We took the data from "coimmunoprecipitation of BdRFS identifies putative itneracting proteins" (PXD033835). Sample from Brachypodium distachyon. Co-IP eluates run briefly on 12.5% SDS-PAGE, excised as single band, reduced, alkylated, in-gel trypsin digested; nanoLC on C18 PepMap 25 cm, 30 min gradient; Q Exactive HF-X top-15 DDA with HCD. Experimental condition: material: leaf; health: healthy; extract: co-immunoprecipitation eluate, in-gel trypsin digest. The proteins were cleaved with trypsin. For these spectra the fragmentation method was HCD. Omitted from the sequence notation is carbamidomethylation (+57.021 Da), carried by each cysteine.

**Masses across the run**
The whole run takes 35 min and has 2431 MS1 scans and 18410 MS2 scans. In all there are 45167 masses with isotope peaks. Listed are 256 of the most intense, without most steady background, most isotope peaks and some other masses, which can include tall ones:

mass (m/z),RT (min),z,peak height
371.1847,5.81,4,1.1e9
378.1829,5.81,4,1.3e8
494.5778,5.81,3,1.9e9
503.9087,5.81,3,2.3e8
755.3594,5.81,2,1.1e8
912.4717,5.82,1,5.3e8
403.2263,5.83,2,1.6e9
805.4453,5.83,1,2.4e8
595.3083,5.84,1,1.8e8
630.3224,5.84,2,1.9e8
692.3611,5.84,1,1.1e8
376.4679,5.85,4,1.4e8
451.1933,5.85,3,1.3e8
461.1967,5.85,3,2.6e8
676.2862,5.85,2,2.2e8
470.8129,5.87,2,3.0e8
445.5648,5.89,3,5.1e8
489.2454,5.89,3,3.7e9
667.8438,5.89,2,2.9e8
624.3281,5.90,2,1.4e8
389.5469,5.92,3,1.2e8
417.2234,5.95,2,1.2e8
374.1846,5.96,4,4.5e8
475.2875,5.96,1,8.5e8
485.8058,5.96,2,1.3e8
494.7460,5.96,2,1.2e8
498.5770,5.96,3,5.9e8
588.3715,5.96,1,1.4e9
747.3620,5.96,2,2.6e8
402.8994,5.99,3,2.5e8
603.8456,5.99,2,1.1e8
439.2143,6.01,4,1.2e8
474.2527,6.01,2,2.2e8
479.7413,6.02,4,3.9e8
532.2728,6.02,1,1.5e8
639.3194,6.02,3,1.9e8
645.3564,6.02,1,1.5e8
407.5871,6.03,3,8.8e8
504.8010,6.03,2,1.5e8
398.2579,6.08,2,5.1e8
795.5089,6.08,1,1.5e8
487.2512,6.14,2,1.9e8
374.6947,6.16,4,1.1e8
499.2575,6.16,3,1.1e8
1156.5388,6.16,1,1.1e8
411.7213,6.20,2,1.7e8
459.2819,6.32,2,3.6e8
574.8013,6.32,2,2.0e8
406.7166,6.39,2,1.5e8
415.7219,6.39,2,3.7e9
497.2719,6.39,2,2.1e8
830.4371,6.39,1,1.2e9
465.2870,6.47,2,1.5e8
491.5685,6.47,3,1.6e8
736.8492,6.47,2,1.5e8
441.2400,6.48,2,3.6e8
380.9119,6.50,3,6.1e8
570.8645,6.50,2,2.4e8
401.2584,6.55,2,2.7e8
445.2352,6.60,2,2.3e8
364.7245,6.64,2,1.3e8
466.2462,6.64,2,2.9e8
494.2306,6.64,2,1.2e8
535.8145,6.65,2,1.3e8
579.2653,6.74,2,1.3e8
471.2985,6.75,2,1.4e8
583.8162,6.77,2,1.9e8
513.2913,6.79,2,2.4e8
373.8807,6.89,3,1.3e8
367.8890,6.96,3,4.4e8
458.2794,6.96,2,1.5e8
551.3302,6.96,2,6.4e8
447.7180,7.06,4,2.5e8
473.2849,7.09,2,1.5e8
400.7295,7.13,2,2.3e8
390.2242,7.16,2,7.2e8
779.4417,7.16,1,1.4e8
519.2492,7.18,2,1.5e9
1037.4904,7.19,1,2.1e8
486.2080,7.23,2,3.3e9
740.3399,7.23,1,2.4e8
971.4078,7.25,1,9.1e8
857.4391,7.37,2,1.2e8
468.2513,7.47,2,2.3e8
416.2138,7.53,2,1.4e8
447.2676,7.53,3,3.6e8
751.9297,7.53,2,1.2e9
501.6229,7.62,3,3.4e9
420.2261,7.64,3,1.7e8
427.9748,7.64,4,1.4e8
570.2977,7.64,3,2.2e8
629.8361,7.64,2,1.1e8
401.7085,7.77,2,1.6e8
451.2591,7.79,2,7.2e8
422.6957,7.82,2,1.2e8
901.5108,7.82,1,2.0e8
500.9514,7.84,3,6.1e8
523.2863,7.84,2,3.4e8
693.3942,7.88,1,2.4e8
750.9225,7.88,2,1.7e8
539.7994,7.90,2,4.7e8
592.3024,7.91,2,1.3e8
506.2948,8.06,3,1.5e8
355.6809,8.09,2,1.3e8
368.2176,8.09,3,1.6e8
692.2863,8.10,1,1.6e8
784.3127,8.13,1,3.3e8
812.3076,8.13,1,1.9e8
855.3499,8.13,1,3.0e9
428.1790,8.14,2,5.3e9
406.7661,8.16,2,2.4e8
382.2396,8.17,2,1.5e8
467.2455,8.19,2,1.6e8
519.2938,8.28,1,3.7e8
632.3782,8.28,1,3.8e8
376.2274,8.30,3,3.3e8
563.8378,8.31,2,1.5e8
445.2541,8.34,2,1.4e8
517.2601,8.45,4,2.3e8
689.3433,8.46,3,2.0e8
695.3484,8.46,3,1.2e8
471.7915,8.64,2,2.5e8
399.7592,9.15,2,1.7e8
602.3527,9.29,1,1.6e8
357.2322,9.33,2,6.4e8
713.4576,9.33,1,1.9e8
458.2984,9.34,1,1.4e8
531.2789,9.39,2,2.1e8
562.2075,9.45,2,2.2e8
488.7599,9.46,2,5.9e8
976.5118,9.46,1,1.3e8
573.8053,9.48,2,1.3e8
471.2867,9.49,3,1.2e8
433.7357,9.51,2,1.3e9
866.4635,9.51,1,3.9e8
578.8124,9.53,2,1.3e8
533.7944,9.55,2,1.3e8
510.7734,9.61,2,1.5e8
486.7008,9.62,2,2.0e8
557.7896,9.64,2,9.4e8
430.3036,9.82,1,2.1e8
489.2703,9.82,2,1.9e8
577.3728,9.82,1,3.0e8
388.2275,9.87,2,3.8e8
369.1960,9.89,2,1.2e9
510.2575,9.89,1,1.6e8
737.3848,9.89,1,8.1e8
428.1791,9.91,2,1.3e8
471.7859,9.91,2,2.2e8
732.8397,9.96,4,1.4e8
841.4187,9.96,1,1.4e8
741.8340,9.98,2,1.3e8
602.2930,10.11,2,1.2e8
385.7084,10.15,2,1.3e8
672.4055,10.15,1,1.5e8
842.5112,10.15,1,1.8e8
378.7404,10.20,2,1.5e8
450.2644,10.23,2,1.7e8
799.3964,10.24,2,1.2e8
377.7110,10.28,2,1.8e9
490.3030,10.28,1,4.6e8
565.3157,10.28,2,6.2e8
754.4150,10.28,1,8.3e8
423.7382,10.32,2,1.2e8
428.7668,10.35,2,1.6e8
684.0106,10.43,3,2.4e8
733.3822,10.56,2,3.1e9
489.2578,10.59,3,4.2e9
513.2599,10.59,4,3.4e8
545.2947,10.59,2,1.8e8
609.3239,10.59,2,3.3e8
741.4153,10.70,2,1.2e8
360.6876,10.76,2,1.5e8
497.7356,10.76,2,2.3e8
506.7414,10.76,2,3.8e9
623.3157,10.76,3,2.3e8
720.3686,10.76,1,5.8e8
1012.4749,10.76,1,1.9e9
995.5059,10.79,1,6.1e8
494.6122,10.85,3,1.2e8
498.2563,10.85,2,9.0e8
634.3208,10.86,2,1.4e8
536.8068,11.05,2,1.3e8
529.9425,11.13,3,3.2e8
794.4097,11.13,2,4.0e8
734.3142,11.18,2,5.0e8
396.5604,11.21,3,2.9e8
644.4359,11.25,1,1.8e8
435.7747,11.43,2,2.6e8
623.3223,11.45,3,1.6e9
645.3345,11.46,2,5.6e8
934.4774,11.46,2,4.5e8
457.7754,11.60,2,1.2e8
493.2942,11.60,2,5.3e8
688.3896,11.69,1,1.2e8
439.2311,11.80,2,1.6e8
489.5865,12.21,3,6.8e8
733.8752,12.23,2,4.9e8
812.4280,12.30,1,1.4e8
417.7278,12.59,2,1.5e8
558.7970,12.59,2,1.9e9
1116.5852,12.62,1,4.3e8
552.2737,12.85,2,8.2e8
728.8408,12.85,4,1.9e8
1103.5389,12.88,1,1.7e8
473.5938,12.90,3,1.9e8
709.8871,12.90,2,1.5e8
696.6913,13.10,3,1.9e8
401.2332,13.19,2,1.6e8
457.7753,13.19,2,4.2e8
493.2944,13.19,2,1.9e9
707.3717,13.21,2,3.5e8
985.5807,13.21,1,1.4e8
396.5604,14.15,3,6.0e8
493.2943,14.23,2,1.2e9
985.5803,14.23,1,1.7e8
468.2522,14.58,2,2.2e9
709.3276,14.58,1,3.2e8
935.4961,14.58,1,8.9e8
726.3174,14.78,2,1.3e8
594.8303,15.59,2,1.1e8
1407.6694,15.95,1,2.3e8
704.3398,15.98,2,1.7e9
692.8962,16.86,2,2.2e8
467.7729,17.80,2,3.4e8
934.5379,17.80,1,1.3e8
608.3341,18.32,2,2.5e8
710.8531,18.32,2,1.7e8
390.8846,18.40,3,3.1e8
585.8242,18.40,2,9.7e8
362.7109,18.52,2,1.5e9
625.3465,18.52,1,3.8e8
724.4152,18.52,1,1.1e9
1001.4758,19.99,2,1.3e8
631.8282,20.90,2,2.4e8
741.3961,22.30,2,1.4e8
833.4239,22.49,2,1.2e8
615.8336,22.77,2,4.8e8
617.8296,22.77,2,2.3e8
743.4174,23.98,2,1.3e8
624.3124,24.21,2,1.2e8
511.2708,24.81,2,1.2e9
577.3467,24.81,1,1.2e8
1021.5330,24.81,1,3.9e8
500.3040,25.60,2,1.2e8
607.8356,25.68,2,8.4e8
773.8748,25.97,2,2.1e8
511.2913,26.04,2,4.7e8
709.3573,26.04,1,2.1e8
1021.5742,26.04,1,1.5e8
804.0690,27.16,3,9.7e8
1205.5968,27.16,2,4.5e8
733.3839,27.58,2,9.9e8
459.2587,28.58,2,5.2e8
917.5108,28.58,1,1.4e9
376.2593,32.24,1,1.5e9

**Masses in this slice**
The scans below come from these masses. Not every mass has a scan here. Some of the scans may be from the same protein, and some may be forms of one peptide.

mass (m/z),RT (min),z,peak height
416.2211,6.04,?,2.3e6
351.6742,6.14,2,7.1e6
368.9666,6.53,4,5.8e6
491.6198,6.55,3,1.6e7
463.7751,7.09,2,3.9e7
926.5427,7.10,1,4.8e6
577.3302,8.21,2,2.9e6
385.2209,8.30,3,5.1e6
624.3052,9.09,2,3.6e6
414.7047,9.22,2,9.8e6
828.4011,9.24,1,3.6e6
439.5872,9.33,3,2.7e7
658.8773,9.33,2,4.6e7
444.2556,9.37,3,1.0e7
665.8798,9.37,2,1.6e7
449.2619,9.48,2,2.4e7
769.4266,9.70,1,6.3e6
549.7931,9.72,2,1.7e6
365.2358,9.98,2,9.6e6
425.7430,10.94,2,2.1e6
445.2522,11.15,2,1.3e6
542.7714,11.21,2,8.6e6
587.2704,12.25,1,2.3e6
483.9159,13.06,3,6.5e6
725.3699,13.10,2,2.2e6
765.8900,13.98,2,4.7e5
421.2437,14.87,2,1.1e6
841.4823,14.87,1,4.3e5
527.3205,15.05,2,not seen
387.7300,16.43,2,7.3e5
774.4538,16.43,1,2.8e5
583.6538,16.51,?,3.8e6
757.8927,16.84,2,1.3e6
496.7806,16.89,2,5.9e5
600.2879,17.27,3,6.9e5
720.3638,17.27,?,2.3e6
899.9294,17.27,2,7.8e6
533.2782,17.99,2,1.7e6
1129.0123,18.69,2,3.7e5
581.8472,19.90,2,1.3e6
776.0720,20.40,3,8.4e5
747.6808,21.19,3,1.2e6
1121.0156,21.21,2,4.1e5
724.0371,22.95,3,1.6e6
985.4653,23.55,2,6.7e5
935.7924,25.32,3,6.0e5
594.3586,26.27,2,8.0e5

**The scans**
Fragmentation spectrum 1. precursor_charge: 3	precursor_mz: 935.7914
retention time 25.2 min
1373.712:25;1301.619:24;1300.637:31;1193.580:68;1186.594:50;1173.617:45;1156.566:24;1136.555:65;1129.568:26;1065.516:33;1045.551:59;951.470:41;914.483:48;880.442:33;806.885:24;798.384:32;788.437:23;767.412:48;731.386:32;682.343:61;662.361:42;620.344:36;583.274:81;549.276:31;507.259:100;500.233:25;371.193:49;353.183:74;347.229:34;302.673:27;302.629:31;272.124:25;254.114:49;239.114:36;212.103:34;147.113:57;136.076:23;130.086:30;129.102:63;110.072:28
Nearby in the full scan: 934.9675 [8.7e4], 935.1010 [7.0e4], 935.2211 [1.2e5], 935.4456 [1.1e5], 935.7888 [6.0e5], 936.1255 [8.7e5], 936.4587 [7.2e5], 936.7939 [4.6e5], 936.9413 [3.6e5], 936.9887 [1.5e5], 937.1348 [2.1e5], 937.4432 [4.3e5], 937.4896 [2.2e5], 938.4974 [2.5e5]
Potential peptides:
  HTGPGVLSMANAGPNTNGSQFFICTVK	99%
Protein: Peptidyl-prolyl cis-trans isomerase (LOC100840120, I1HN82)
Ion assignments: y1 at 147.113, y3 at 347.229, y4 at 507.259, y5 at 620.344, y6 at 767.412, y7 at 914.483, y9 at 1129.568, y10 at 1186.594, y11 at 1300.637, y14^2 at 806.885, b2 at 239.114, b6 at 549.276, b7 at 662.361, b9 at 880.442, b10 at 951.470, b11 at 1065.516, b12 at 1136.555, b13 at 1193.580, y1-18 at 129.102, y1-17 at 130.086, y14-17^2 at 798.384, b8-18 at 731.386, PN internal at 212.103, imm. H at 110.072

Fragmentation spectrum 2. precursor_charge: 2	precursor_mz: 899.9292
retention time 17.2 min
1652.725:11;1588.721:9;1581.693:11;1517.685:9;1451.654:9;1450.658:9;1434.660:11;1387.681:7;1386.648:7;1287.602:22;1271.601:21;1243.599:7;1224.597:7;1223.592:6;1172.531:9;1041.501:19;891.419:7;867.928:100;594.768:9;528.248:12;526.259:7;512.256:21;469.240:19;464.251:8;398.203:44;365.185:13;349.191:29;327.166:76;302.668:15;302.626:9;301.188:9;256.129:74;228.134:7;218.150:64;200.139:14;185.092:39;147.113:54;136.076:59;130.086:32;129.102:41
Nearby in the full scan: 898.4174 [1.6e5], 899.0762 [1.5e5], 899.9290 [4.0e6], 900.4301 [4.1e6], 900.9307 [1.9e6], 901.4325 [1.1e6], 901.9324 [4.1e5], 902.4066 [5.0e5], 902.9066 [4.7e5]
Potential peptides:
  (ac)-AAAAAAGTREEM(ox)VYMAK	98%
Protein: GF14c1 protein (LOC100821125, I1I805)
Ion assignments: y1 at 147.113, y2 at 218.150, y3 at 349.191, y4 at 512.256, y9 at 1172.531, b2 at 185.092, b3 at 256.129, b4 at 327.166, b5 at 398.203, b6 at 469.240, b7 at 526.259, b11 at 1041.501, b12^2 at 594.768, b13 at 1287.602, b14 at 1450.658, b15 at 1581.693, b16 at 1652.725, y1-18 at 129.102, y1-17 at 130.086, y2-18 at 200.139, a3 at 228.134, p-64^2 at 867.928, p-17^2 at 891.419, imm. Y at 136.076, b14 isotope at 1451.654

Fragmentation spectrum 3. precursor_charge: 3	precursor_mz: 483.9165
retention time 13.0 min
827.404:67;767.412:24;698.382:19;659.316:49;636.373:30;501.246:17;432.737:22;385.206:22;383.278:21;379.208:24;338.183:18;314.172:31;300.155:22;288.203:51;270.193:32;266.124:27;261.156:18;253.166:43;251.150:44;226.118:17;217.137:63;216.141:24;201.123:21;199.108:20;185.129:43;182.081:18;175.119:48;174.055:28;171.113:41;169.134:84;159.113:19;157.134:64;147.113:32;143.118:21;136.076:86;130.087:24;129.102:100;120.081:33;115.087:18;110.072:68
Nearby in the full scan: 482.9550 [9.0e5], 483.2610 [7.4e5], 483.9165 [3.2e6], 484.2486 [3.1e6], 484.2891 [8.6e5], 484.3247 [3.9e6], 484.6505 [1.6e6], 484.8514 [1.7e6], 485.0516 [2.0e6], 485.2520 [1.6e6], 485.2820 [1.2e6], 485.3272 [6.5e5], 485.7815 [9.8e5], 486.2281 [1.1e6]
Potential peptides:
  IMLHQPASAYYR	90%
Protein: ATP-dependent Clp protease proteolytic subunit (clpP, B3TN74)
Ion assignments: y1 at 175.119, y2 at 338.183, y3 at 501.246, y5 at 659.316, y7 at 827.404, a2 at 217.137, LHQ internal at 379.208, imm. H at 110.072, imm. Y at 136.076

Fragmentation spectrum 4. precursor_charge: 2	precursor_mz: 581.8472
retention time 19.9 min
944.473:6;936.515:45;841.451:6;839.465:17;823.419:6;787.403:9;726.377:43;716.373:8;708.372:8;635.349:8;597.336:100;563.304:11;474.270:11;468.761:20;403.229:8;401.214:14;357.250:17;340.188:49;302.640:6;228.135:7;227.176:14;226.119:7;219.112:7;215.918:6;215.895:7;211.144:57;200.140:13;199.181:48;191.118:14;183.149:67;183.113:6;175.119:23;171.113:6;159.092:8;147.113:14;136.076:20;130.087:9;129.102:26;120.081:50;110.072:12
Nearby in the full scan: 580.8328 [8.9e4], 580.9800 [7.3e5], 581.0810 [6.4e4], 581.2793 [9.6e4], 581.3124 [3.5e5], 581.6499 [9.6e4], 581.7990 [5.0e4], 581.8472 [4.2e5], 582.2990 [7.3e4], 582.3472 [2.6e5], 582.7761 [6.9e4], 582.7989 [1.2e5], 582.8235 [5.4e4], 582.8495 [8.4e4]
Potential peptides:
  IIPLEPVPER	99%
Protein: ATP-dependent Clp protease proteolytic subunit (LOC100824309, I1I354)
Ion assignments: y1 at 175.119, y3 at 401.214, y5 at 597.336, y6 at 726.377, y7 at 839.465, y8 at 936.515, y8^2 at 468.761, b2 at 227.176, y6-18 at 708.372, a2 at 199.181, IP-28 internal at 183.149, IP internal at 211.144, PLE internal at 340.188

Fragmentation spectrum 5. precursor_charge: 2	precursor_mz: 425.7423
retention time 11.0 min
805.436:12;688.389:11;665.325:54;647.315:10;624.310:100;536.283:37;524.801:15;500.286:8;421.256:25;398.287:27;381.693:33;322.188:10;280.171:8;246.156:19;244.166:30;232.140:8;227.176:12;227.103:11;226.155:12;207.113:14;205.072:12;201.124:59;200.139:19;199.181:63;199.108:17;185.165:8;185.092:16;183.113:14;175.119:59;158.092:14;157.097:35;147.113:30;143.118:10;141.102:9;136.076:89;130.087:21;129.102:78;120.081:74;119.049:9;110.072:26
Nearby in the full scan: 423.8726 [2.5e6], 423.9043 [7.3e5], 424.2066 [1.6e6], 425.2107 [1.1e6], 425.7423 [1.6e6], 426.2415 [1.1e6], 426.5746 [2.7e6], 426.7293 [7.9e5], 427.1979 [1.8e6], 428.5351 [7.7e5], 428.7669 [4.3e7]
Potential peptides:
  LISGFTGR	35%
Protein: ATP-dependent Clp protease proteolytic subunit (LOC100824309, I1I354), if the peptide is right
Ion assignments: y1 at 175.119, y2 at 232.140, y6 at 624.310, b2 at 227.176, y1-17 at 158.092, b5-18 at 500.286, a2 at 199.181, imm. F at 120.081

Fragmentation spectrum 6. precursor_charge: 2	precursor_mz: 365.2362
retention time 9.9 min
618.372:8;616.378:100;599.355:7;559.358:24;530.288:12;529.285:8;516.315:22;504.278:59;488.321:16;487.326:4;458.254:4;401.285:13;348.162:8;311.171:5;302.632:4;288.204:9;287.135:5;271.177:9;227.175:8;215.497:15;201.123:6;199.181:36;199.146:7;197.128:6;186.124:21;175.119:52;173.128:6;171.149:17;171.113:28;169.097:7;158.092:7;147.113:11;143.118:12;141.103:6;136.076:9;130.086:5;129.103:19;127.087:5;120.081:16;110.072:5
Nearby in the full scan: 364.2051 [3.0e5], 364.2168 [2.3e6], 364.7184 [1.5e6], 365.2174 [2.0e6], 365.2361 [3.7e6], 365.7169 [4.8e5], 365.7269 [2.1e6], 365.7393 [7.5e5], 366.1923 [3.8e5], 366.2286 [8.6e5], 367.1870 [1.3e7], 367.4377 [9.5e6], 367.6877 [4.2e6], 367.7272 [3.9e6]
Potential peptides:
  IGASILR	50%
  IGASLLR	50%
Protein: Peroxidase (LOC100841879, I1IV25)
Ion assignments for the leading candidate: y1 at 175.119, y2 at 288.204, y3 at 401.285, y4 at 488.321, y5 at 559.358, y6 at 616.378, b2 at 171.113, y1-17 at 158.092, y2-17 at 271.177, y6-17 at 599.355, b4-18 at 311.171, a2 at 143.118, SI-28 internal at 173.128, IL-28 internal at 199.181, SI internal at 201.123, IL internal at 227.175

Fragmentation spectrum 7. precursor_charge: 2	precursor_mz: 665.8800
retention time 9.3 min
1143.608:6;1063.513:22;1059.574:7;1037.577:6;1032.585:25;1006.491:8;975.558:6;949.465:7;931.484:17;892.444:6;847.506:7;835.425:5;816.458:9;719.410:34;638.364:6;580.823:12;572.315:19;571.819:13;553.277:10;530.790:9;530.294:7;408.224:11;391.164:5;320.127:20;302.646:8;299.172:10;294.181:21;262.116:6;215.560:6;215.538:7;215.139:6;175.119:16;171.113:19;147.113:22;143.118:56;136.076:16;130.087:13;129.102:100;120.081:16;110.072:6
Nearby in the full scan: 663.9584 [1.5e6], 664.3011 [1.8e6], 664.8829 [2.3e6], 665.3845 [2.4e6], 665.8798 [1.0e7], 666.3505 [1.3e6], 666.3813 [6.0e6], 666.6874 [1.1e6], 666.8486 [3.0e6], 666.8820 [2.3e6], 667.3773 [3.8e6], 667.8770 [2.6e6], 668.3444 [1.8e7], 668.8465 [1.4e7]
Potential peptides:
  GIQGGAKPTINFK	99%
Protein: Carboxypeptidase (LOC100843718, I1ITB7)
Ion assignments: y1 at 147.113, y2 at 294.181, y3 at 408.224, y6 at 719.410, y7 at 847.506, y9 at 975.558, y10 at 1032.585, y11^2 at 580.823, b2 at 171.113, b3 at 299.172, b11 at 1037.577, y1-18 at 129.102, y1-17 at 130.087, y11-17 at 1143.608, y11-18^2 at 571.819, y11-17^2 at 572.315, a2 at 143.118, TI internal at 215.139, imm. F at 120.081

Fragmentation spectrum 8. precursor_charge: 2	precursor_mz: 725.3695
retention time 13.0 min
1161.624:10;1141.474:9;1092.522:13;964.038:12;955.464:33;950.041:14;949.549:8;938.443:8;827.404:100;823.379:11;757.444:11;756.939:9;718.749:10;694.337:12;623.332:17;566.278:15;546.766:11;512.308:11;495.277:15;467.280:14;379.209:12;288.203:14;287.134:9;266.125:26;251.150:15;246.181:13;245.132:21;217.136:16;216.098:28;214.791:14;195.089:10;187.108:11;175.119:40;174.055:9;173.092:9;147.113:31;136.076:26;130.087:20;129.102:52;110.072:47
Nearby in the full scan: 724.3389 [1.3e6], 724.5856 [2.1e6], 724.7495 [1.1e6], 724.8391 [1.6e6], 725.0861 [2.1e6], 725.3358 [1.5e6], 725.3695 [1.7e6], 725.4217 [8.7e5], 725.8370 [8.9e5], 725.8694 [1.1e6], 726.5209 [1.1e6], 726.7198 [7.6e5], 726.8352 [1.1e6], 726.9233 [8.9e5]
Potential peptides:
  IMLHQPASAYYR	90%
Protein: ATP-dependent Clp protease proteolytic subunit (clpP, B3TN74)
Ion assignments: y1 at 175.119, y7 at 827.404, y8 at 955.464, y9 at 1092.522, y9^2 at 546.766, b2 at 245.132, b4 at 495.277, b5 at 623.332, y8-17 at 938.443, a2 at 217.136, a4 at 467.280, LH internal at 251.150, HQ internal at 266.125, LHQ internal at 379.209, imm. H at 110.072, imm. Y at 136.076

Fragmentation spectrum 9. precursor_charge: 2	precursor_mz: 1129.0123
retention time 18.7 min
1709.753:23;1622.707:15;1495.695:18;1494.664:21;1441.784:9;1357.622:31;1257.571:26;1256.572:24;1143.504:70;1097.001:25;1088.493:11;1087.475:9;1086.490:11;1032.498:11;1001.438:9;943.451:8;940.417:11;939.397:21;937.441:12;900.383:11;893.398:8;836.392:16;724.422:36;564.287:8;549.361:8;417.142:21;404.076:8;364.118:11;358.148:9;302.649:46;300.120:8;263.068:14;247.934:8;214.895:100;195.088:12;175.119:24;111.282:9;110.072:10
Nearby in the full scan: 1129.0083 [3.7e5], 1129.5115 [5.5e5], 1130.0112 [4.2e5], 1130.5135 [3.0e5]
Potential peptides:
  DM(ox)TALSGAHTIGFSQCQNFR	99%
Protein: Peroxidase (LOC100843065, I1HZ52)
Ion assignments: y1 at 175.119, y4 at 564.287, y7 at 939.397, y8 at 1086.490, y9 at 1143.504, y10 at 1256.572, y11 at 1357.622, y12 at 1494.664, y15 at 1709.753, b2 at 263.068, b3 at 364.118, b9 at 900.383, b10 at 1001.438, b3-64 at 300.120, b4-18 at 417.142, p-64^2 at 1097.001, imm. H at 110.072, y10 isotope at 1257.571

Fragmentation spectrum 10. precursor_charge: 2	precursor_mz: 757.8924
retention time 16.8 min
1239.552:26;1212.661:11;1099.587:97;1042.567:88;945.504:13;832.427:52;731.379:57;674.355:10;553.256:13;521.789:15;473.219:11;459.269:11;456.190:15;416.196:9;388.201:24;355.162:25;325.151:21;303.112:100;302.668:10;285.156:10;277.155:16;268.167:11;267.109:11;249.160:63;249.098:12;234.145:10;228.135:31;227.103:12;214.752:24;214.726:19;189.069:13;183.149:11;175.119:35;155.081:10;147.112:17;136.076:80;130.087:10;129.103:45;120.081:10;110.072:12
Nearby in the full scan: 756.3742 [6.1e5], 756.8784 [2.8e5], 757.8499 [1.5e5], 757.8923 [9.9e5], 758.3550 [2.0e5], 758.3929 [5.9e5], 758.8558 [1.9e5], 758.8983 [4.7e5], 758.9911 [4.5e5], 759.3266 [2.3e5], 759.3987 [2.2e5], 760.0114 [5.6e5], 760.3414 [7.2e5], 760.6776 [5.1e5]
Potential peptides:
  MGNLGPLTGSQGQVR	99%
Protein: a variant or close relative of Peroxidase (LOC100843065, I1HZ52)
Ion assignments: y1 at 175.119, y4 at 459.269, y6 at 674.355, y7 at 731.379, y8 at 832.427, y9 at 945.504, y10 at 1042.567, y10^2 at 521.789, y11 at 1099.587, y12 at 1212.661, b2 at 189.069, b3 at 303.112, b4 at 416.196, b5 at 473.219, b5-17 at 456.190, a4 at 388.201, GP internal at 155.081, NL internal at 228.135, LGP internal at 268.167, GNL internal at 285.156

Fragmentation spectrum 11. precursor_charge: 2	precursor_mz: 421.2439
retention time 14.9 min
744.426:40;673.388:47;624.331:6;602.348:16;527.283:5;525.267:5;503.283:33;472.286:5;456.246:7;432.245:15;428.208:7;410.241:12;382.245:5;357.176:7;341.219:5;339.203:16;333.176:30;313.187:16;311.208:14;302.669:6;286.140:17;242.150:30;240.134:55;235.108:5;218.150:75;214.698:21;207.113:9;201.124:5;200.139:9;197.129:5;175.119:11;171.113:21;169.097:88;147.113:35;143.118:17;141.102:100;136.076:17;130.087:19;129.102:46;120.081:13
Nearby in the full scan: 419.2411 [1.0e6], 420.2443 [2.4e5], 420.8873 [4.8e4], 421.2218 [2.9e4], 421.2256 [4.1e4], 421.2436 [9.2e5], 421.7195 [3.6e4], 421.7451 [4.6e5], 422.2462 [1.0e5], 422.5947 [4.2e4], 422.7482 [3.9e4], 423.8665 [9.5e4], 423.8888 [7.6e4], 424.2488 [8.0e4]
Potential peptides:
  PAAVAVDAK	99%
Protein: GF14c1 protein (LOC100821125, I1I805)
Ion assignments: y1 at 147.113, y2 at 218.150, y3 at 333.176, y4 at 432.245, y5 at 503.283, y6 at 602.348, y7 at 673.388, y8 at 744.426, b2 at 169.097, b3 at 240.134, b4 at 339.203, b5 at 410.241, b7 at 624.331, y1-18 at 129.102, y1-17 at 130.087, y2-18 at 200.139, y2-17 at 201.124, a2 at 141.102, a4 at 311.208, a5 at 382.245, AV-28 internal at 143.118, AV internal at 171.113, AAV internal at 242.150, AVD internal at 286.140, AAVA internal at 313.187, AVAV internal at 341.219, AVDA internal at 357.176

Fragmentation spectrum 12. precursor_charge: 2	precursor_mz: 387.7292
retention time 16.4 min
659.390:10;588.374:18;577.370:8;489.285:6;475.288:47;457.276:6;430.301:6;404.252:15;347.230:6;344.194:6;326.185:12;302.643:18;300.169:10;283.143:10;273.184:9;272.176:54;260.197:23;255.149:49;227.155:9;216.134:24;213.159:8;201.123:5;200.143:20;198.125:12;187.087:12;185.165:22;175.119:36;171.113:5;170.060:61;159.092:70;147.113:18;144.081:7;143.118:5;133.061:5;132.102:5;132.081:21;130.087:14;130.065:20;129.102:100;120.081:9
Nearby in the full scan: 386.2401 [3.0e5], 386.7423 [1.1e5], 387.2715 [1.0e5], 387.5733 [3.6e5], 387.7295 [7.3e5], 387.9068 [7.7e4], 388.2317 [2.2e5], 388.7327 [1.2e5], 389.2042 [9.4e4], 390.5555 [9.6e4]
Potential peptides:
  WLAGSKL	99%
Protein: Carboxypeptidase (LOC100843718, I1ITB7)
Ion assignments: y1 at 132.102, y2 at 260.197, y3 at 347.230, y4 at 404.252, y5 at 475.288, y6 at 588.374, b2 at 300.169, y5-18 at 457.276, a2 at 272.176, AGSK internal at 344.194, imm. W at 159.092

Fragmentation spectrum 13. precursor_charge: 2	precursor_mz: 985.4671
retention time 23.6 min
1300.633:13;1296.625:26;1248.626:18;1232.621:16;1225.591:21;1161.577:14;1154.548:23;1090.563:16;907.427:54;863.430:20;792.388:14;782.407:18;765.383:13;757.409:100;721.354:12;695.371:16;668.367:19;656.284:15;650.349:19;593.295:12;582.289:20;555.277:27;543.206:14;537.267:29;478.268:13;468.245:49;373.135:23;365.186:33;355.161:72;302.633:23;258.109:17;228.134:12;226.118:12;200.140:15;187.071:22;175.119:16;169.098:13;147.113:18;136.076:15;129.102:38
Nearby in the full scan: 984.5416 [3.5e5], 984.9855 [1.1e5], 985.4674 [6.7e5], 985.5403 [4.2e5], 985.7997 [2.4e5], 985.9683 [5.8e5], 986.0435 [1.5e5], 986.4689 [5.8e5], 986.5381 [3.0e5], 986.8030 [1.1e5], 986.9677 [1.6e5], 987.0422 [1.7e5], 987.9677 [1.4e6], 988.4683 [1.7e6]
Potential peptides:
  DAADSTLAAYQAAQDIAM(ox)K	99%
Protein: GF14c1 protein (LOC100821125, I1I805)
Ion assignments: y1 at 147.113, y3 at 365.186, y4 at 478.268, y5 at 593.295, y6 at 721.354, y7 at 792.388, y8 at 863.430, y10 at 1154.548, y11 at 1225.591, y12 at 1296.625, b2 at 187.071, b3 at 258.109, b4 at 373.135, y1-18 at 129.102, y12-64 at 1232.621, b6-18 at 543.206, b7-18 at 656.284, imm. Y at 136.076

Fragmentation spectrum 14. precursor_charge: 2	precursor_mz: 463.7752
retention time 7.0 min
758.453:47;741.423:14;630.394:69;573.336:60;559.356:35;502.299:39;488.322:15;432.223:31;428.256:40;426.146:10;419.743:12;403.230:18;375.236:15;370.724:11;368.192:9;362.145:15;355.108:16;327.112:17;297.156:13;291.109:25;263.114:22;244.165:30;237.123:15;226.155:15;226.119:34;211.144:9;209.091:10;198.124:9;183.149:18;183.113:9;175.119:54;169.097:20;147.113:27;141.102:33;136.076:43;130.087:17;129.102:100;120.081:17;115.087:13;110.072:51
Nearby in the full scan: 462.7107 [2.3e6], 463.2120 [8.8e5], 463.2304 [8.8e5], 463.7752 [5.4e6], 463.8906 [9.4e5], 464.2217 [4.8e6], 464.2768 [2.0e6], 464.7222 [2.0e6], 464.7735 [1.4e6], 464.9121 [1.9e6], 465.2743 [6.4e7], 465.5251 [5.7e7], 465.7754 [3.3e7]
Potential peptides:
  APQAALVTR	99%
Protein: Carboxypeptidase (LOC100843718, I1ITB7)
Ion assignments: y1 at 175.119, y3 at 375.236, y4 at 488.322, y5 at 559.356, y6 at 630.394, y7 at 758.453, y8^2 at 428.256, b2 at 169.097, b3 at 297.156, b4 at 368.192, y7-17 at 741.423, y7-18^2 at 370.724, y8-17^2 at 419.743, a2 at 141.102

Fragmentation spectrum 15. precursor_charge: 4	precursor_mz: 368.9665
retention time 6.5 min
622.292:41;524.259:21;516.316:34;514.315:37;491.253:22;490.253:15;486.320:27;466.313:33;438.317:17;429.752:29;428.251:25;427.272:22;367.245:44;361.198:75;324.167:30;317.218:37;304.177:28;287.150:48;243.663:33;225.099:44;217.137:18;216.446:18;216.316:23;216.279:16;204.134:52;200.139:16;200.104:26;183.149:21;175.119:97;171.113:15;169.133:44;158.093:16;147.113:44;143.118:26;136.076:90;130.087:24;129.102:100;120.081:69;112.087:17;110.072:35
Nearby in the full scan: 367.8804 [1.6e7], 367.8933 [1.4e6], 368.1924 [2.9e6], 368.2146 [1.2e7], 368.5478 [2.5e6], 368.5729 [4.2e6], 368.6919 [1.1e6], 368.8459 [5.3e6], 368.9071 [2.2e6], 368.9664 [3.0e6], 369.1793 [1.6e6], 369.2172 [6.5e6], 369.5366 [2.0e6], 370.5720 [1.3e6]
Potential peptides:
  FRPLTGTAGQIRR	90%
Protein: Peroxidase (LOC100843065, I1HZ52)
Ion assignments: y1 at 175.119, y8^2 at 429.752, b2 at 304.177, b4 at 514.315, y1-17 at 158.093, y3-17 at 427.272, b2-17 at 287.150, a4 at 486.320, RPL internal at 367.245, imm. R-17 at 112.087, imm. F at 120.081

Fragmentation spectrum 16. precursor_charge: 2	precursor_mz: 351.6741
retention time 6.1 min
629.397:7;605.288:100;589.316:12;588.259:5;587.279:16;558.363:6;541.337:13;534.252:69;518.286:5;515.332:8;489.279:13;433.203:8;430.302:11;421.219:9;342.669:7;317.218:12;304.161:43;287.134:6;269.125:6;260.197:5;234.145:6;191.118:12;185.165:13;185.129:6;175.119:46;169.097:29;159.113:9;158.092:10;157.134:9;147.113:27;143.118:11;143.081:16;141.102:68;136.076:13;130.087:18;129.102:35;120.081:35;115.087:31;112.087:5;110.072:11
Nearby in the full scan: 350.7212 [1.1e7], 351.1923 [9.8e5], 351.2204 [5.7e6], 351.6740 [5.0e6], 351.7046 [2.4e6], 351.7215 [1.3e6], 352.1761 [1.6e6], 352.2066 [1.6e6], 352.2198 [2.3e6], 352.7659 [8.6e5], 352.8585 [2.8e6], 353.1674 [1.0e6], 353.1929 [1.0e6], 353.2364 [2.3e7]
Potential peptides: no peptide assigned

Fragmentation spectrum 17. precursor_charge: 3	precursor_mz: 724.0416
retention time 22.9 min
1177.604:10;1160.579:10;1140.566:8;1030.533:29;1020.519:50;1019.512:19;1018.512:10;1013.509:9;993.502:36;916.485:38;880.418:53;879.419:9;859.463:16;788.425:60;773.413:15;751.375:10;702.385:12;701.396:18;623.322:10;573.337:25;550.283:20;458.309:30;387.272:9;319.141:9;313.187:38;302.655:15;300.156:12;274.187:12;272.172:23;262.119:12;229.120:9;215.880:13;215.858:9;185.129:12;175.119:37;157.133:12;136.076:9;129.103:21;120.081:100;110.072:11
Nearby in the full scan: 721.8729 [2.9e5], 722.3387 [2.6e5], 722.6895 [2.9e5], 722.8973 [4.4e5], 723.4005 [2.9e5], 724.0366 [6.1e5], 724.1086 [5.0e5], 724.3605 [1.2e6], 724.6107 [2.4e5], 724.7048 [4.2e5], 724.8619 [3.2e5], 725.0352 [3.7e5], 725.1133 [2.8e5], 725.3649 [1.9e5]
Potential peptides:
  GLLHSDQELFNGASQDALVR	90%
Protein: Peroxidase (LOC100843065, I1HZ52)
Ion assignments: y1 at 175.119, y2 at 274.187, y3 at 387.272, y4 at 458.309, y5 at 573.337, y6 at 701.396, y7 at 788.425, y8 at 859.463, y9 at 916.485, y10 at 1030.533, y11 at 1177.604, b6 at 623.322, b7 at 751.375, b8 at 880.418, b9 at 993.502, b10 at 1140.566, y10-17 at 1013.509, y11-17 at 1160.579, AL-28 internal at 157.133, AL internal at 185.129, FN internal at 262.119, DAL internal at 300.156, FNG internal at 319.141, imm. H at 110.072, imm. F at 120.081

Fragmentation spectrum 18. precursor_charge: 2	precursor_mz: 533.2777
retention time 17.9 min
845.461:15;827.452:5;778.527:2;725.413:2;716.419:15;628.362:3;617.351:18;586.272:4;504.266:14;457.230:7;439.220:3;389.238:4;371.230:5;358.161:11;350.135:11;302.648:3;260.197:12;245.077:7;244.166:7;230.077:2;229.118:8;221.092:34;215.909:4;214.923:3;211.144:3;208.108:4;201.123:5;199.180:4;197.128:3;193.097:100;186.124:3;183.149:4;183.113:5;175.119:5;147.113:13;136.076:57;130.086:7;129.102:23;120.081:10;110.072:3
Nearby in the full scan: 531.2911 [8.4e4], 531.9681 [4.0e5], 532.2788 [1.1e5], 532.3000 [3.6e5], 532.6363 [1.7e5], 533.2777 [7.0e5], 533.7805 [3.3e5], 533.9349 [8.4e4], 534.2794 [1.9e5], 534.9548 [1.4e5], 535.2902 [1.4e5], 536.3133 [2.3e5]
Potential peptides:
  GYEVIDEIK	99%
Protein: Peroxidase (LOC100843065, I1HZ52)
Ion assignments: y1 at 147.113, y2 at 260.197, y3 at 389.238, y4 at 504.266, y5 at 617.351, y6 at 716.419, y7 at 845.461, b2 at 221.092, b3 at 350.135, y1-18 at 129.102, y1-17 at 130.086, y3-18 at 371.230, y7-18 at 827.452, a2 at 193.097, EV-28 internal at 201.123, EV internal at 229.118, DE internal at 245.077, IDE internal at 358.161, EVID internal at 457.230, imm. Y at 136.076

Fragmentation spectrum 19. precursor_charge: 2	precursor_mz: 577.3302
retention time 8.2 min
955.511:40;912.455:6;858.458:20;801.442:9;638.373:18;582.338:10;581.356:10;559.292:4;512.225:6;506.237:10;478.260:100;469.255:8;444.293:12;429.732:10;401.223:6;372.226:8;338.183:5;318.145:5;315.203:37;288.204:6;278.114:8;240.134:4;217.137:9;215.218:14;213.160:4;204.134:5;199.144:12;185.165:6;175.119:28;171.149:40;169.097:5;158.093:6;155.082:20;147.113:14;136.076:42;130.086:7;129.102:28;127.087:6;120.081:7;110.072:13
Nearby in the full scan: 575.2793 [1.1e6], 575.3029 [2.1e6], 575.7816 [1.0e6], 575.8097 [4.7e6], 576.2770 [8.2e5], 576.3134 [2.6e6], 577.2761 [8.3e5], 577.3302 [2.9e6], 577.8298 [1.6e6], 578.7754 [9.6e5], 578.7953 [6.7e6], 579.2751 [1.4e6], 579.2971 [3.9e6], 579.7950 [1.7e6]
Potential peptides:
  VVPGYGHGVLR	99%
Protein: Citrate synthase (LOC100821411, I1HYA2)
Ion assignments: y1 at 175.119, y2 at 288.204, y4 at 444.293, y5 at 581.356, y6 at 638.373, y7 at 801.442, y7^2 at 401.223, y8 at 858.458, y8^2 at 429.732, y9 at 955.511, y9^2 at 478.260, b2 at 199.144, y1-17 at 158.093, a2 at 171.149, PG-28 internal at 127.087, PG internal at 155.082, VL-28 internal at 185.165, VL internal at 213.160, GYG internal at 278.114, PGY internal at 318.145, PGYGH internal at 512.225, imm. H at 110.072, imm. Y at 136.076

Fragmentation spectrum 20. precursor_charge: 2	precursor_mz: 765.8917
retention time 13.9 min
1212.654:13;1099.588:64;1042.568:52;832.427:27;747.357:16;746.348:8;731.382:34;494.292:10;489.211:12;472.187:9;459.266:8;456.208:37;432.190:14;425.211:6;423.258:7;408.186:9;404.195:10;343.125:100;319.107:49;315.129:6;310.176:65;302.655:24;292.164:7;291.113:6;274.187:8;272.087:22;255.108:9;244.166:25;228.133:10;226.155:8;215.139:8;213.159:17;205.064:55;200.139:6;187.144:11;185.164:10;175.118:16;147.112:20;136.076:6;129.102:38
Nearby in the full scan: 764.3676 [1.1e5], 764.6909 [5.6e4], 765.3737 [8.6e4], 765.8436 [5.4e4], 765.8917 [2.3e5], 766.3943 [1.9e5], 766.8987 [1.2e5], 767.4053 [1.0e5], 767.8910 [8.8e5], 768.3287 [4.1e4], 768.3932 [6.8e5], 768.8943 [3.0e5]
Against scan 10, the neutral mass is about 16.00 Da heavier. Shared peaks include scan 10's y1, y4, y7, y8, y10, y11 and y12. Moved by the same mass: that scan's b2 to 205.064, b3 to 319.107, b4 to 432.190, b5 to 489.211.
Potential peptides:
  M(ox)GNLGPLTGSQGQVR	99%
Protein: a variant or close relative of Peroxidase (LOC100843065, I1HZ52)
Ion assignments: y1 at 175.118, y2 at 274.187, y4 at 459.266, y7 at 731.382, y8 at 832.427, y10 at 1042.568, y11 at 1099.588, y12 at 1212.654, b2 at 205.064, b3 at 319.107, b4 at 432.190, b5 at 489.211, b3-64 at 255.108, b5-64 at 425.211, b5-17 at 472.187, a3 at 291.113, a4 at 404.195, LT-28 internal at 187.144, NL-28 internal at 200.139, LT internal at 215.139, NL internal at 228.133

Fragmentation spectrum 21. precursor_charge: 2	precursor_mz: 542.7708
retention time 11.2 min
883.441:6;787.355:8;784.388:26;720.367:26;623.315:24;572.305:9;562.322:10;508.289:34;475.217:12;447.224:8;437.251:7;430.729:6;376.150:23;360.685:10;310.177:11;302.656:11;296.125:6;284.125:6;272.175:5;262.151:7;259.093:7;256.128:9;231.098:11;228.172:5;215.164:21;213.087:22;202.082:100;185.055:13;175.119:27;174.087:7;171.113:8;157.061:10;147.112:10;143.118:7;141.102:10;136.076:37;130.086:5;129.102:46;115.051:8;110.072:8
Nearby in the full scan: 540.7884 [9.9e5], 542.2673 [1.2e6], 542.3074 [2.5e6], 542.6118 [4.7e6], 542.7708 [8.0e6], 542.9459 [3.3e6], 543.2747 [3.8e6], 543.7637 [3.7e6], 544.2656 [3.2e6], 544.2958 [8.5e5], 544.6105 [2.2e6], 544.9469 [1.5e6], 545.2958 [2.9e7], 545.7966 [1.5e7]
Potential peptides:
  SNVPDYVYK	99%
Protein: Citrate synthase (LOC100821411, I1HYA2)
Ion assignments: y1 at 147.112, y2 at 310.177, y4 at 572.305, y6 at 784.388, y7 at 883.441, b2 at 202.082, y1-18 at 129.102, y1-17 at 130.086, b2-17 at 185.055, b3-17 at 284.125, a2 at 174.087, PDY internal at 376.150, VPDY internal at 475.217, imm. Y at 136.076

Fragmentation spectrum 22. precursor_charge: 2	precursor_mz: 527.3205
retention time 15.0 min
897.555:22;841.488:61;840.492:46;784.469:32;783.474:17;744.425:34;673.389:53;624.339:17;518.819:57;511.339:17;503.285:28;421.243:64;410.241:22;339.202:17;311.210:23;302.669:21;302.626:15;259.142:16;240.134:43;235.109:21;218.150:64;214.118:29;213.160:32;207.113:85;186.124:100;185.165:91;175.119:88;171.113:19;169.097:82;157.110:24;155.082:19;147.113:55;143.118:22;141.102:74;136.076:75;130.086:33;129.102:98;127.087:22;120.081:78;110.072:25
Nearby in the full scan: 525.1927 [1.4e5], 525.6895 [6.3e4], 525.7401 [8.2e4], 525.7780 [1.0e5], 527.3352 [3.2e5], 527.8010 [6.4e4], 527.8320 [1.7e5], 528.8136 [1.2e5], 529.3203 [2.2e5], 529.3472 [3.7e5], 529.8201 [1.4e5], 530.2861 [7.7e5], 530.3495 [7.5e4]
Against scan 11, the neutral mass is about 212.15 Da heavier. The peaks in common include scan 11's y1, y2, y5, y7 and y8.
Potential peptides:
  LVPAAVAVDAK	99%
Protein: GF14c1 protein (LOC100821125, I1I805)
Ion assignments: y1 at 147.113, y2 at 218.150, y5 at 503.285, y7 at 673.389, y8 at 744.425, y9 at 841.488, y9^2 at 421.243, b2 at 213.160, y1-18 at 129.102, y1-17 at 130.086, a2 at 185.165, PAA internal at 240.134, VPAA internal at 339.202, PAAVA internal at 410.241

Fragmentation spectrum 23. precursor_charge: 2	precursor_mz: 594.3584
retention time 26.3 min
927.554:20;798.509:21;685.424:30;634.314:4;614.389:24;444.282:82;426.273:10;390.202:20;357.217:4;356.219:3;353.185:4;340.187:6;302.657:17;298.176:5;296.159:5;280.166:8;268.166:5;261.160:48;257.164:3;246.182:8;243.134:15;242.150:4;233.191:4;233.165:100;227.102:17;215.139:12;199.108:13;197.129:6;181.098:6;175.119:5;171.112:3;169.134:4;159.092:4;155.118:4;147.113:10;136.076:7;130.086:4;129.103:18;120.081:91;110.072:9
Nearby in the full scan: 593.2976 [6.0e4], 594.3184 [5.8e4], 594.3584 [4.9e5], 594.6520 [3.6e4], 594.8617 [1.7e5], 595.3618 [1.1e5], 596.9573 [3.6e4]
Potential peptides:
  FLELAGIPTVK	99%
Protein: F-ATPase gamma subunit (LOC100824663, I1GU08)
Ion assignments: y1 at 147.113, y2 at 246.182, y4 at 444.282, y6 at 614.389, y7 at 685.424, y8 at 798.509, y9 at 927.554, b2 at 261.160, b3 at 390.202, y1-18 at 129.103, y1-17 at 130.086, y4-18 at 426.273, a2 at 233.165, GI internal at 171.112, PT-18 internal at 181.098, PT internal at 199.108, LE-28 internal at 215.139, LAG internal at 242.150, LE internal at 243.134, GIP internal at 268.166, PTV-18 internal at 280.166, PTV internal at 298.176, LEL internal at 356.219, imm. F at 120.081

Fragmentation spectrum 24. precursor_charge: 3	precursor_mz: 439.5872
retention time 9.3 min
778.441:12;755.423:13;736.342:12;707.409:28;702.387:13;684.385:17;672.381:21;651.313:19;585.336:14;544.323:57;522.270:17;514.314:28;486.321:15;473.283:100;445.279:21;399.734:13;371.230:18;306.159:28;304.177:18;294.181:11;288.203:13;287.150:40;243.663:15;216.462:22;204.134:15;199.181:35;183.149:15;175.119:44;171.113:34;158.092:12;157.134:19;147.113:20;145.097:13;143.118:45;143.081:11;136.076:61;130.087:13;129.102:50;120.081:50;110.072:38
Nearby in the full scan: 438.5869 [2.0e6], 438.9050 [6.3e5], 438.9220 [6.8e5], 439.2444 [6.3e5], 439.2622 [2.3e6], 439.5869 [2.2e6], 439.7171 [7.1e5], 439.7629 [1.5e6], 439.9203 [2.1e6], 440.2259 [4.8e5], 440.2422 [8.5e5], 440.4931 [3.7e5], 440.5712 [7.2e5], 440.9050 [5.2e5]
Compared with scan 15, the neutral mass is about 156.10 Da lighter. Recurring here: that scan's b2, b4 and y1.
Potential peptides:
  FRPLTGTAGQIR	99%
Protein: Peroxidase (LOC100843065, I1HZ52)
Ion assignments: y1 at 175.119, y2 at 288.203, y4 at 473.283, y5 at 544.323, y7 at 702.387, y11^2 at 585.336, b2 at 304.177, b4 at 514.314, b6 at 672.381, y1-17 at 158.092, y7-18 at 684.385, b2-17 at 287.150, b7-18 at 755.423, a4 at 486.321, imm. F at 120.081

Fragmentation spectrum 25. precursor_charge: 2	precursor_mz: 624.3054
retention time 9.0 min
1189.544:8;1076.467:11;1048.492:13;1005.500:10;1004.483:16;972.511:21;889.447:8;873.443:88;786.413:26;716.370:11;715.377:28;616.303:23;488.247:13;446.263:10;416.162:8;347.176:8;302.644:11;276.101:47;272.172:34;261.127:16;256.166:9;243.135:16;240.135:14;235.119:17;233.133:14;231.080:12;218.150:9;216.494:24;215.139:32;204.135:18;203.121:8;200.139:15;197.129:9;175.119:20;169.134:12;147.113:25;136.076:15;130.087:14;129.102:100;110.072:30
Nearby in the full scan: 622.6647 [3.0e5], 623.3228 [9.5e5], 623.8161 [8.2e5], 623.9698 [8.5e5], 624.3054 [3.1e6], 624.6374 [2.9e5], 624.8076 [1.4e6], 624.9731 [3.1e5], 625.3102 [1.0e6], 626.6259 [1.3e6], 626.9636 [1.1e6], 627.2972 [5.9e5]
Potential peptides:
  SGMVSAVQSEPR	99%
Protein: Peroxidase (LOC100837890, I1HZ46)
Ion assignments: y1 at 175.119, y2 at 272.172, y4 at 488.247, y5 at 616.303, y6 at 715.377, y7 at 786.413, y8 at 873.443, y9 at 972.511, b3 at 276.101

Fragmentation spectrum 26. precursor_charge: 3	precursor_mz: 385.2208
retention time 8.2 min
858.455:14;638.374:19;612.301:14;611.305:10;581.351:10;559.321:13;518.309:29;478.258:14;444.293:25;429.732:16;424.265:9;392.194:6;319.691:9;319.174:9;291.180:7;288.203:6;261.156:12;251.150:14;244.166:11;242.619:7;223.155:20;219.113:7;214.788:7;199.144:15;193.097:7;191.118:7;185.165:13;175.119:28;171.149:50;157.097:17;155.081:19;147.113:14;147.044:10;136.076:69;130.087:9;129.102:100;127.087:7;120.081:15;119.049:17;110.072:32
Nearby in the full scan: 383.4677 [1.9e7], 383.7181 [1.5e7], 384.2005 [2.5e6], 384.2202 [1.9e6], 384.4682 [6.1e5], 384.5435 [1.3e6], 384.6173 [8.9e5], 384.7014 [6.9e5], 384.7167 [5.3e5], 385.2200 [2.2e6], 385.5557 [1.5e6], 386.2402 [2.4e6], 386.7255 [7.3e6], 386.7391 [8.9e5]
Same neutral mass as scan 19, in a different charge state and at about the same time. Shared peaks include that scan's y1, y2, y4, y5, y6, y8, y8^2 and y9^2.
Potential peptides:
  VVPGYGHGVLR	99%
Protein: Citrate synthase (LOC100821411, I1HYA2)
Ion assignments: y1 at 175.119, y2 at 288.203, y4 at 444.293, y5 at 581.351, y5^2 at 291.180, y6 at 638.374, y6^2 at 319.691, y8 at 858.455, y8^2 at 429.732, y9^2 at 478.258, y9^3 at 319.174, b2 at 199.144, a2 at 171.149, PG-28 internal at 127.087, GV-28 internal at 129.102, PG internal at 155.081, GV internal at 157.097, imm. H at 110.072, imm. Y at 136.076

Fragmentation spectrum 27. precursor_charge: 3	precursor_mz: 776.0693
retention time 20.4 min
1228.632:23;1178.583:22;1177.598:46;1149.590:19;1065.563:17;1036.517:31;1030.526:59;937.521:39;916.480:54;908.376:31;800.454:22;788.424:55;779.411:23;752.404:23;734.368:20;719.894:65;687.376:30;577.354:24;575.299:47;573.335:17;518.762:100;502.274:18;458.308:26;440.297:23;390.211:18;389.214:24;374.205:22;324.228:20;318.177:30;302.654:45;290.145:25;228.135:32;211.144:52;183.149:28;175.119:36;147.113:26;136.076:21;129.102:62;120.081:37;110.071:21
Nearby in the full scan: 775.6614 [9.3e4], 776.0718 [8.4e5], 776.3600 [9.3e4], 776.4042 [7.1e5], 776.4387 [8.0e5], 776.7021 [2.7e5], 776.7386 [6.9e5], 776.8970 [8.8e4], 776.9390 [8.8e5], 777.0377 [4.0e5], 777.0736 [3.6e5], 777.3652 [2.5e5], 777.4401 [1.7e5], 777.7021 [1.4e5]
Compared with scan 17, this peptide measures about 156.08 Da heavier. The peaks in common include that scan's y1, y4, y5, y7, y9, y10 and y11. Shifted by that mass: scan 17's b6 to 779.411 (b7 here), b8 to 1036.517 (b9 here), b9 to 1149.590 (b10 here).
Potential peptides:
  RGLLHSDQELFNGASQDALVR	99%
Protein: Peroxidase (LOC100843065, I1HZ52)
Ion assignments: y1 at 175.119, y4 at 458.308, y5 at 573.335, y7 at 788.424, y9 at 916.480, y10 at 1030.526, y11 at 1177.598, b4 at 440.297, b5 at 577.354, b7 at 779.411, b7^2 at 390.211, b9 at 1036.517, b9^2 at 518.762, b10 at 1149.590, b10^2 at 575.299, b13^2 at 734.368, imm. H at 110.071, imm. F at 120.081
Probably mixed in: IPLYQHIANLAGNK, charge 2, m/z 776.44; its peaks: y1 at 147.113, b2 at 211.144, y3 at 318.177, b3 at 324.228, y4 at 389.214, y7 at 687.376, b6 at 752.404, y9 at 937.521

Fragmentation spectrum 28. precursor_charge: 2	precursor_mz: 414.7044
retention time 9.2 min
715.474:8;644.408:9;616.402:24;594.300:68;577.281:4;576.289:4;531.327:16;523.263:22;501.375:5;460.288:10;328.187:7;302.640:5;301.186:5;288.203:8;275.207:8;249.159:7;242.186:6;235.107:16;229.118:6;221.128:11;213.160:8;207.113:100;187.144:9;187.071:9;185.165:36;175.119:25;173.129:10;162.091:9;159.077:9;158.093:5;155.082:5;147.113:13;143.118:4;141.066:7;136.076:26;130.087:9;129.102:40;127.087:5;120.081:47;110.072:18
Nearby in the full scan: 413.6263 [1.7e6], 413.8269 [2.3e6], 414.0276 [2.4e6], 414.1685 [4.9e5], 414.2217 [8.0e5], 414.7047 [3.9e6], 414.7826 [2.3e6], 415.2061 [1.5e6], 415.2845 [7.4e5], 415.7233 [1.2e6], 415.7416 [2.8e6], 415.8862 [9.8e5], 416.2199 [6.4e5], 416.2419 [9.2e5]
Potential peptides:
  SFASNFR	90%
Protein: Large ribosomal subunit protein bL20c (rpl20, B3TN72)
Ion assignments: y1 at 175.119, y4 at 523.263, y5 at 594.300, b2 at 235.107, y1-17 at 158.093, y5-18 at 576.289, y5-17 at 577.281, a2 at 207.113, AS-18 internal at 141.066, AS internal at 159.077, imm. F at 120.081

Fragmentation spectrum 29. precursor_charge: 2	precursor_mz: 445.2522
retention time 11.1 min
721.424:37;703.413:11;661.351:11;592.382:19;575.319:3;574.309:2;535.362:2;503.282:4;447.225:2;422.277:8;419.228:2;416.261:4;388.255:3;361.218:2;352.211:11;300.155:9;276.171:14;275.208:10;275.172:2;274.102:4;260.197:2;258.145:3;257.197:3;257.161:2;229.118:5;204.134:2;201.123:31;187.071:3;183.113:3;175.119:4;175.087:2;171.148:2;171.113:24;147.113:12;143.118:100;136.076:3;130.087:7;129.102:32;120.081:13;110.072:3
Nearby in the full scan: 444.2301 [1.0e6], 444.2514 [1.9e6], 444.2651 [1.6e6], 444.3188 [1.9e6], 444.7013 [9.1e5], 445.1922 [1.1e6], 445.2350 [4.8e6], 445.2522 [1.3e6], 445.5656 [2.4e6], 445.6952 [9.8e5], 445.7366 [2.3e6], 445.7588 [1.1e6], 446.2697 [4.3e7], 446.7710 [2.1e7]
Potential peptides: no confident match

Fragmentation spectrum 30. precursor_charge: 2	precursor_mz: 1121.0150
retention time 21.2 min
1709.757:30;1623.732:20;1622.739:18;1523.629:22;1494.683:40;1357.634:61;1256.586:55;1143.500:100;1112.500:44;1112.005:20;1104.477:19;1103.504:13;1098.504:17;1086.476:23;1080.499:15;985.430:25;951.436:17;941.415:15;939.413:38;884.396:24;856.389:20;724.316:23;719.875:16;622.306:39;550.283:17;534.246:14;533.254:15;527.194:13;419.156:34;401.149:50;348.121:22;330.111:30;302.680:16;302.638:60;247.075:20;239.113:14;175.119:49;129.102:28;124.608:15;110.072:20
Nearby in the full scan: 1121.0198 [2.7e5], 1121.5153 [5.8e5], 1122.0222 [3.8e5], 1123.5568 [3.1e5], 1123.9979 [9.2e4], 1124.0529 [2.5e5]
Relative to scan 9, this peptide measures about 15.99 Da lighter. Recurring here: that scan's y1, y7, y8, y9, y10, y11, y12 and y15. Moved by the same mass: that scan's b2 to 247.075, b3 to 348.121, b9 to 884.396, b10 to 985.430.
Potential peptides:
  DMTALSGAHTIGFSQCQNFR	99%
Protein: Peroxidase (LOC100843065, I1HZ52)
Ion assignments: y1 at 175.119, y5 at 724.316, y7 at 939.413, y8 at 1086.476, y9 at 1143.500, y10 at 1256.586, y11 at 1357.634, y12 at 1494.683, y14 at 1622.739, y15 at 1709.757, b2 at 247.075, b3 at 348.121, b4 at 419.156, b9 at 884.396, b10 at 985.430, b11 at 1098.504, b3-18 at 330.111, b4-18 at 401.149, b11-18 at 1080.499, b18-18^2 at 951.436, a9 at 856.389, p-18^2 at 1112.005, p-17^2 at 1112.500, HT internal at 239.113, imm. H at 110.072, y14 isotope at 1623.732

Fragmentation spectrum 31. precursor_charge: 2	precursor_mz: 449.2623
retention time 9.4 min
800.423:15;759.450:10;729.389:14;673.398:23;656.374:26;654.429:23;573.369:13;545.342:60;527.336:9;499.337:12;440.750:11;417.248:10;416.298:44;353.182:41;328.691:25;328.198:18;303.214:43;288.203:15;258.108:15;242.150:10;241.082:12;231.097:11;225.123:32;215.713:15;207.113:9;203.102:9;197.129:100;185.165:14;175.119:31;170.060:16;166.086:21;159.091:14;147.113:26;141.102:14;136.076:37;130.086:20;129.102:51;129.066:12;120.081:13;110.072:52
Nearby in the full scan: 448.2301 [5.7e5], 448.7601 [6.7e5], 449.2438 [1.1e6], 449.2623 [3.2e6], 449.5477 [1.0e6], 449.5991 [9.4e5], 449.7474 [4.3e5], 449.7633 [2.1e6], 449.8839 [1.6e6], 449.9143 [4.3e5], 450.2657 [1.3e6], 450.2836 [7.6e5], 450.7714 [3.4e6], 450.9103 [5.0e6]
Potential peptides:
  (pyro)-QLQEIRK	99%
Protein: 60S acidic ribosomal protein P0 (LOC104583534, I1I0P9)
Ion assignments: y1 at 147.113, y2 at 303.214, y3 at 416.298, y4 at 545.342, y5 at 673.398, b2 at 225.123, b3 at 353.182, y1-18 at 129.102, y1-17 at 130.086, y5-17 at 656.374, y5-18^2 at 328.198, y5-17^2 at 328.691, b2-18 at 207.113, a2 at 197.129, p-17^2 at 440.750, LQ internal at 242.150, QE internal at 258.108

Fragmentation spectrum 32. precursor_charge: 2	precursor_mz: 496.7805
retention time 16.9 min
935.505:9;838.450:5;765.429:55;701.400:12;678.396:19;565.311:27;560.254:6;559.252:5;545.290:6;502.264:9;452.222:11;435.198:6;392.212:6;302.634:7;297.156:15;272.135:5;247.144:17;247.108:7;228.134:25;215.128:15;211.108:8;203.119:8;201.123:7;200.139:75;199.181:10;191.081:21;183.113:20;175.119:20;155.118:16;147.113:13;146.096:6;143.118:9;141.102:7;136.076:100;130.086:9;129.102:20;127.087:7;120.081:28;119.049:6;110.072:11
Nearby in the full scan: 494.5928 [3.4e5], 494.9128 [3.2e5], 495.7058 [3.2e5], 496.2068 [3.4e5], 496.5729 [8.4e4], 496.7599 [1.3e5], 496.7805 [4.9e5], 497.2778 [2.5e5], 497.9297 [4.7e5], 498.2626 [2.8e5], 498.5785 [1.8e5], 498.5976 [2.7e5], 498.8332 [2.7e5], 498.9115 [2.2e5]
Potential peptides:
  NLSIIYNR	95%
Protein: F-ATPase gamma subunit (LOC100824663, I1GU08)
Ion assignments: y1 at 175.119, y3 at 452.222, y4 at 565.311, y5 at 678.396, y6 at 765.429, b2 at 228.134, y2-17 at 272.135, y3-17 at 435.198, b2-17 at 211.108, b3-18 at 297.156, a2 at 200.139, LS-18 internal at 183.113, LS internal at 201.123, imm. Y at 136.076

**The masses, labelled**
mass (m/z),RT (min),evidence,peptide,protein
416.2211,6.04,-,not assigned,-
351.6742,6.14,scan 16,not assigned,-
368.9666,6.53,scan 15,FRPLTGTAGQIRR,Peroxidase (I1HZ52)
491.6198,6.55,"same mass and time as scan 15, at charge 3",FRPLTGTAGQIRR,Peroxidase (I1HZ52)
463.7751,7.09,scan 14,APQAALVTR,Carboxypeptidase (I1ITB7)
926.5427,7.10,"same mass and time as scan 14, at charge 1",APQAALVTR,Carboxypeptidase (I1ITB7)
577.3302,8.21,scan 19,VVPGYGHGVLR,Citrate synthase (I1HYA2)
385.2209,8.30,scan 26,VVPGYGHGVLR,Citrate synthase (I1HYA2)
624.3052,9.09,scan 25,SGMVSAVQSEPR,Peroxidase (I1HZ46)
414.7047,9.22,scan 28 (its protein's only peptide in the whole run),SFASNFR,rpl20 (rests on one peptide)
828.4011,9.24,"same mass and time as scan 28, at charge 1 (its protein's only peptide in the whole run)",SFASNFR,rpl20 (rests on one peptide)
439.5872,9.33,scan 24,FRPLTGTAGQIR,Peroxidase (I1HZ52)
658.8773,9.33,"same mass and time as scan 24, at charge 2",FRPLTGTAGQIR,Peroxidase (I1HZ52)
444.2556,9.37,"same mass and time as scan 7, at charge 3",GIQGGAKPTINFK,Carboxypeptidase (I1ITB7)
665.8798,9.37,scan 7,GIQGGAKPTINFK,Carboxypeptidase (I1ITB7)
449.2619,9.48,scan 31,(pyro)-QLQEIRK,60S acidic ribosomal protein P0 (I1I0P9)
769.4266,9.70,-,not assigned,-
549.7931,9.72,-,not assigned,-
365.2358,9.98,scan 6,IGASILR (I or L uncertain),Peroxidase (I1IV25)
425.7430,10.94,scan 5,LISGFTGR (only a guess),"ATP-dependent Clp protease proteolytic subunit (I1I354), if the peptide is right"
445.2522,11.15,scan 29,not assigned,-
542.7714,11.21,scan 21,SNVPDYVYK,Citrate synthase (I1HYA2)
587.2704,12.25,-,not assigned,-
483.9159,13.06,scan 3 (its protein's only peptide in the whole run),IMLHQPASAYYR,clpP (rests on one peptide)
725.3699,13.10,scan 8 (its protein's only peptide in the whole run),IMLHQPASAYYR,clpP (rests on one peptide)
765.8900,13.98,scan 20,M(ox)GNLGPLTGSQGQVR,a variant or close relative of Peroxidase (I1HZ52)
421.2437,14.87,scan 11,PAAVAVDAK,GF14c1 protein (I1I805)
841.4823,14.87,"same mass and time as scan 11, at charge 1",PAAVAVDAK,GF14c1 protein (I1I805)
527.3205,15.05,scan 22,LVPAAVAVDAK,GF14c1 protein (I1I805)
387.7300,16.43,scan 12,WLAGSKL,Carboxypeptidase (I1ITB7)
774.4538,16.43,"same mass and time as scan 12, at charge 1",WLAGSKL,Carboxypeptidase (I1ITB7)
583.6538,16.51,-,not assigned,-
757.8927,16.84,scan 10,MGNLGPLTGSQGQVR,a variant or close relative of Peroxidase (I1HZ52)
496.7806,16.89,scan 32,NLSIIYNR,F-ATPase gamma subunit (I1GU08)
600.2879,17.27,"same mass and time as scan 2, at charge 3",(ac)-AAAAAAGTREEM(ox)VYMAK,GF14c1 protein (I1I805)
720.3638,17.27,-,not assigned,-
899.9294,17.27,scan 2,(ac)-AAAAAAGTREEM(ox)VYMAK,GF14c1 protein (I1I805)
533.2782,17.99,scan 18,GYEVIDEIK,Peroxidase (I1HZ52)
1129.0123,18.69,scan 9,DM(ox)TALSGAHTIGFSQCQNFR,Peroxidase (I1HZ52)
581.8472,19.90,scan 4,IIPLEPVPER,ATP-dependent Clp protease proteolytic subunit (I1I354)
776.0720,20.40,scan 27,RGLLHSDQELFNGASQDALVR,Peroxidase (I1HZ52)
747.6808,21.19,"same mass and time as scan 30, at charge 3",DMTALSGAHTIGFSQCQNFR,Peroxidase (I1HZ52)
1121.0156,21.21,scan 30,DMTALSGAHTIGFSQCQNFR,Peroxidase (I1HZ52)
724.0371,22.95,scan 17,GLLHSDQELFNGASQDALVR,Peroxidase (I1HZ52)
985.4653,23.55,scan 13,DAADSTLAAYQAAQDIAM(ox)K,GF14c1 protein (I1I805)
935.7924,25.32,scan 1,HTGPGVLSMANAGPNTNGSQFFICTVK,Peptidyl-prolyl cis-trans isomerase (I1HN82)
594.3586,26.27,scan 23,FLELAGIPTVK,F-ATPase gamma subunit (I1GU08)

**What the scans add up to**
- Scans 2, 11, 13 and 22: 4 peptides of GF14c1 protein (LOC100821125, I1I805). These scans cover residues 2-18, 116-126 and 151-169 of its 262 residues.
- Scans 7, 12 and 14: 3 peptides of Carboxypeptidase (LOC100843718, I1ITB7). These scans cover residues 26-34, 199-211 and 486-492 of its 492 residues.
- Scans 9, 10, 15, 17, 18, 20, 24, 27 and 30: 7 peptides of Peroxidase (LOC100843065, I1HZ52) or of its close relatives.
- Scans 19, 21 and 26: 2 peptides of Citrate synthase (LOC100821411, I1HYA2). These scans cover residues 152-160 and 347-357 of its 472 residues.
- Scans 23 and 32: 2 peptides of F-ATPase gamma subunit (LOC100824663, I1GU08). These scans cover residues 174-184 and 331-338 of its 360 residues.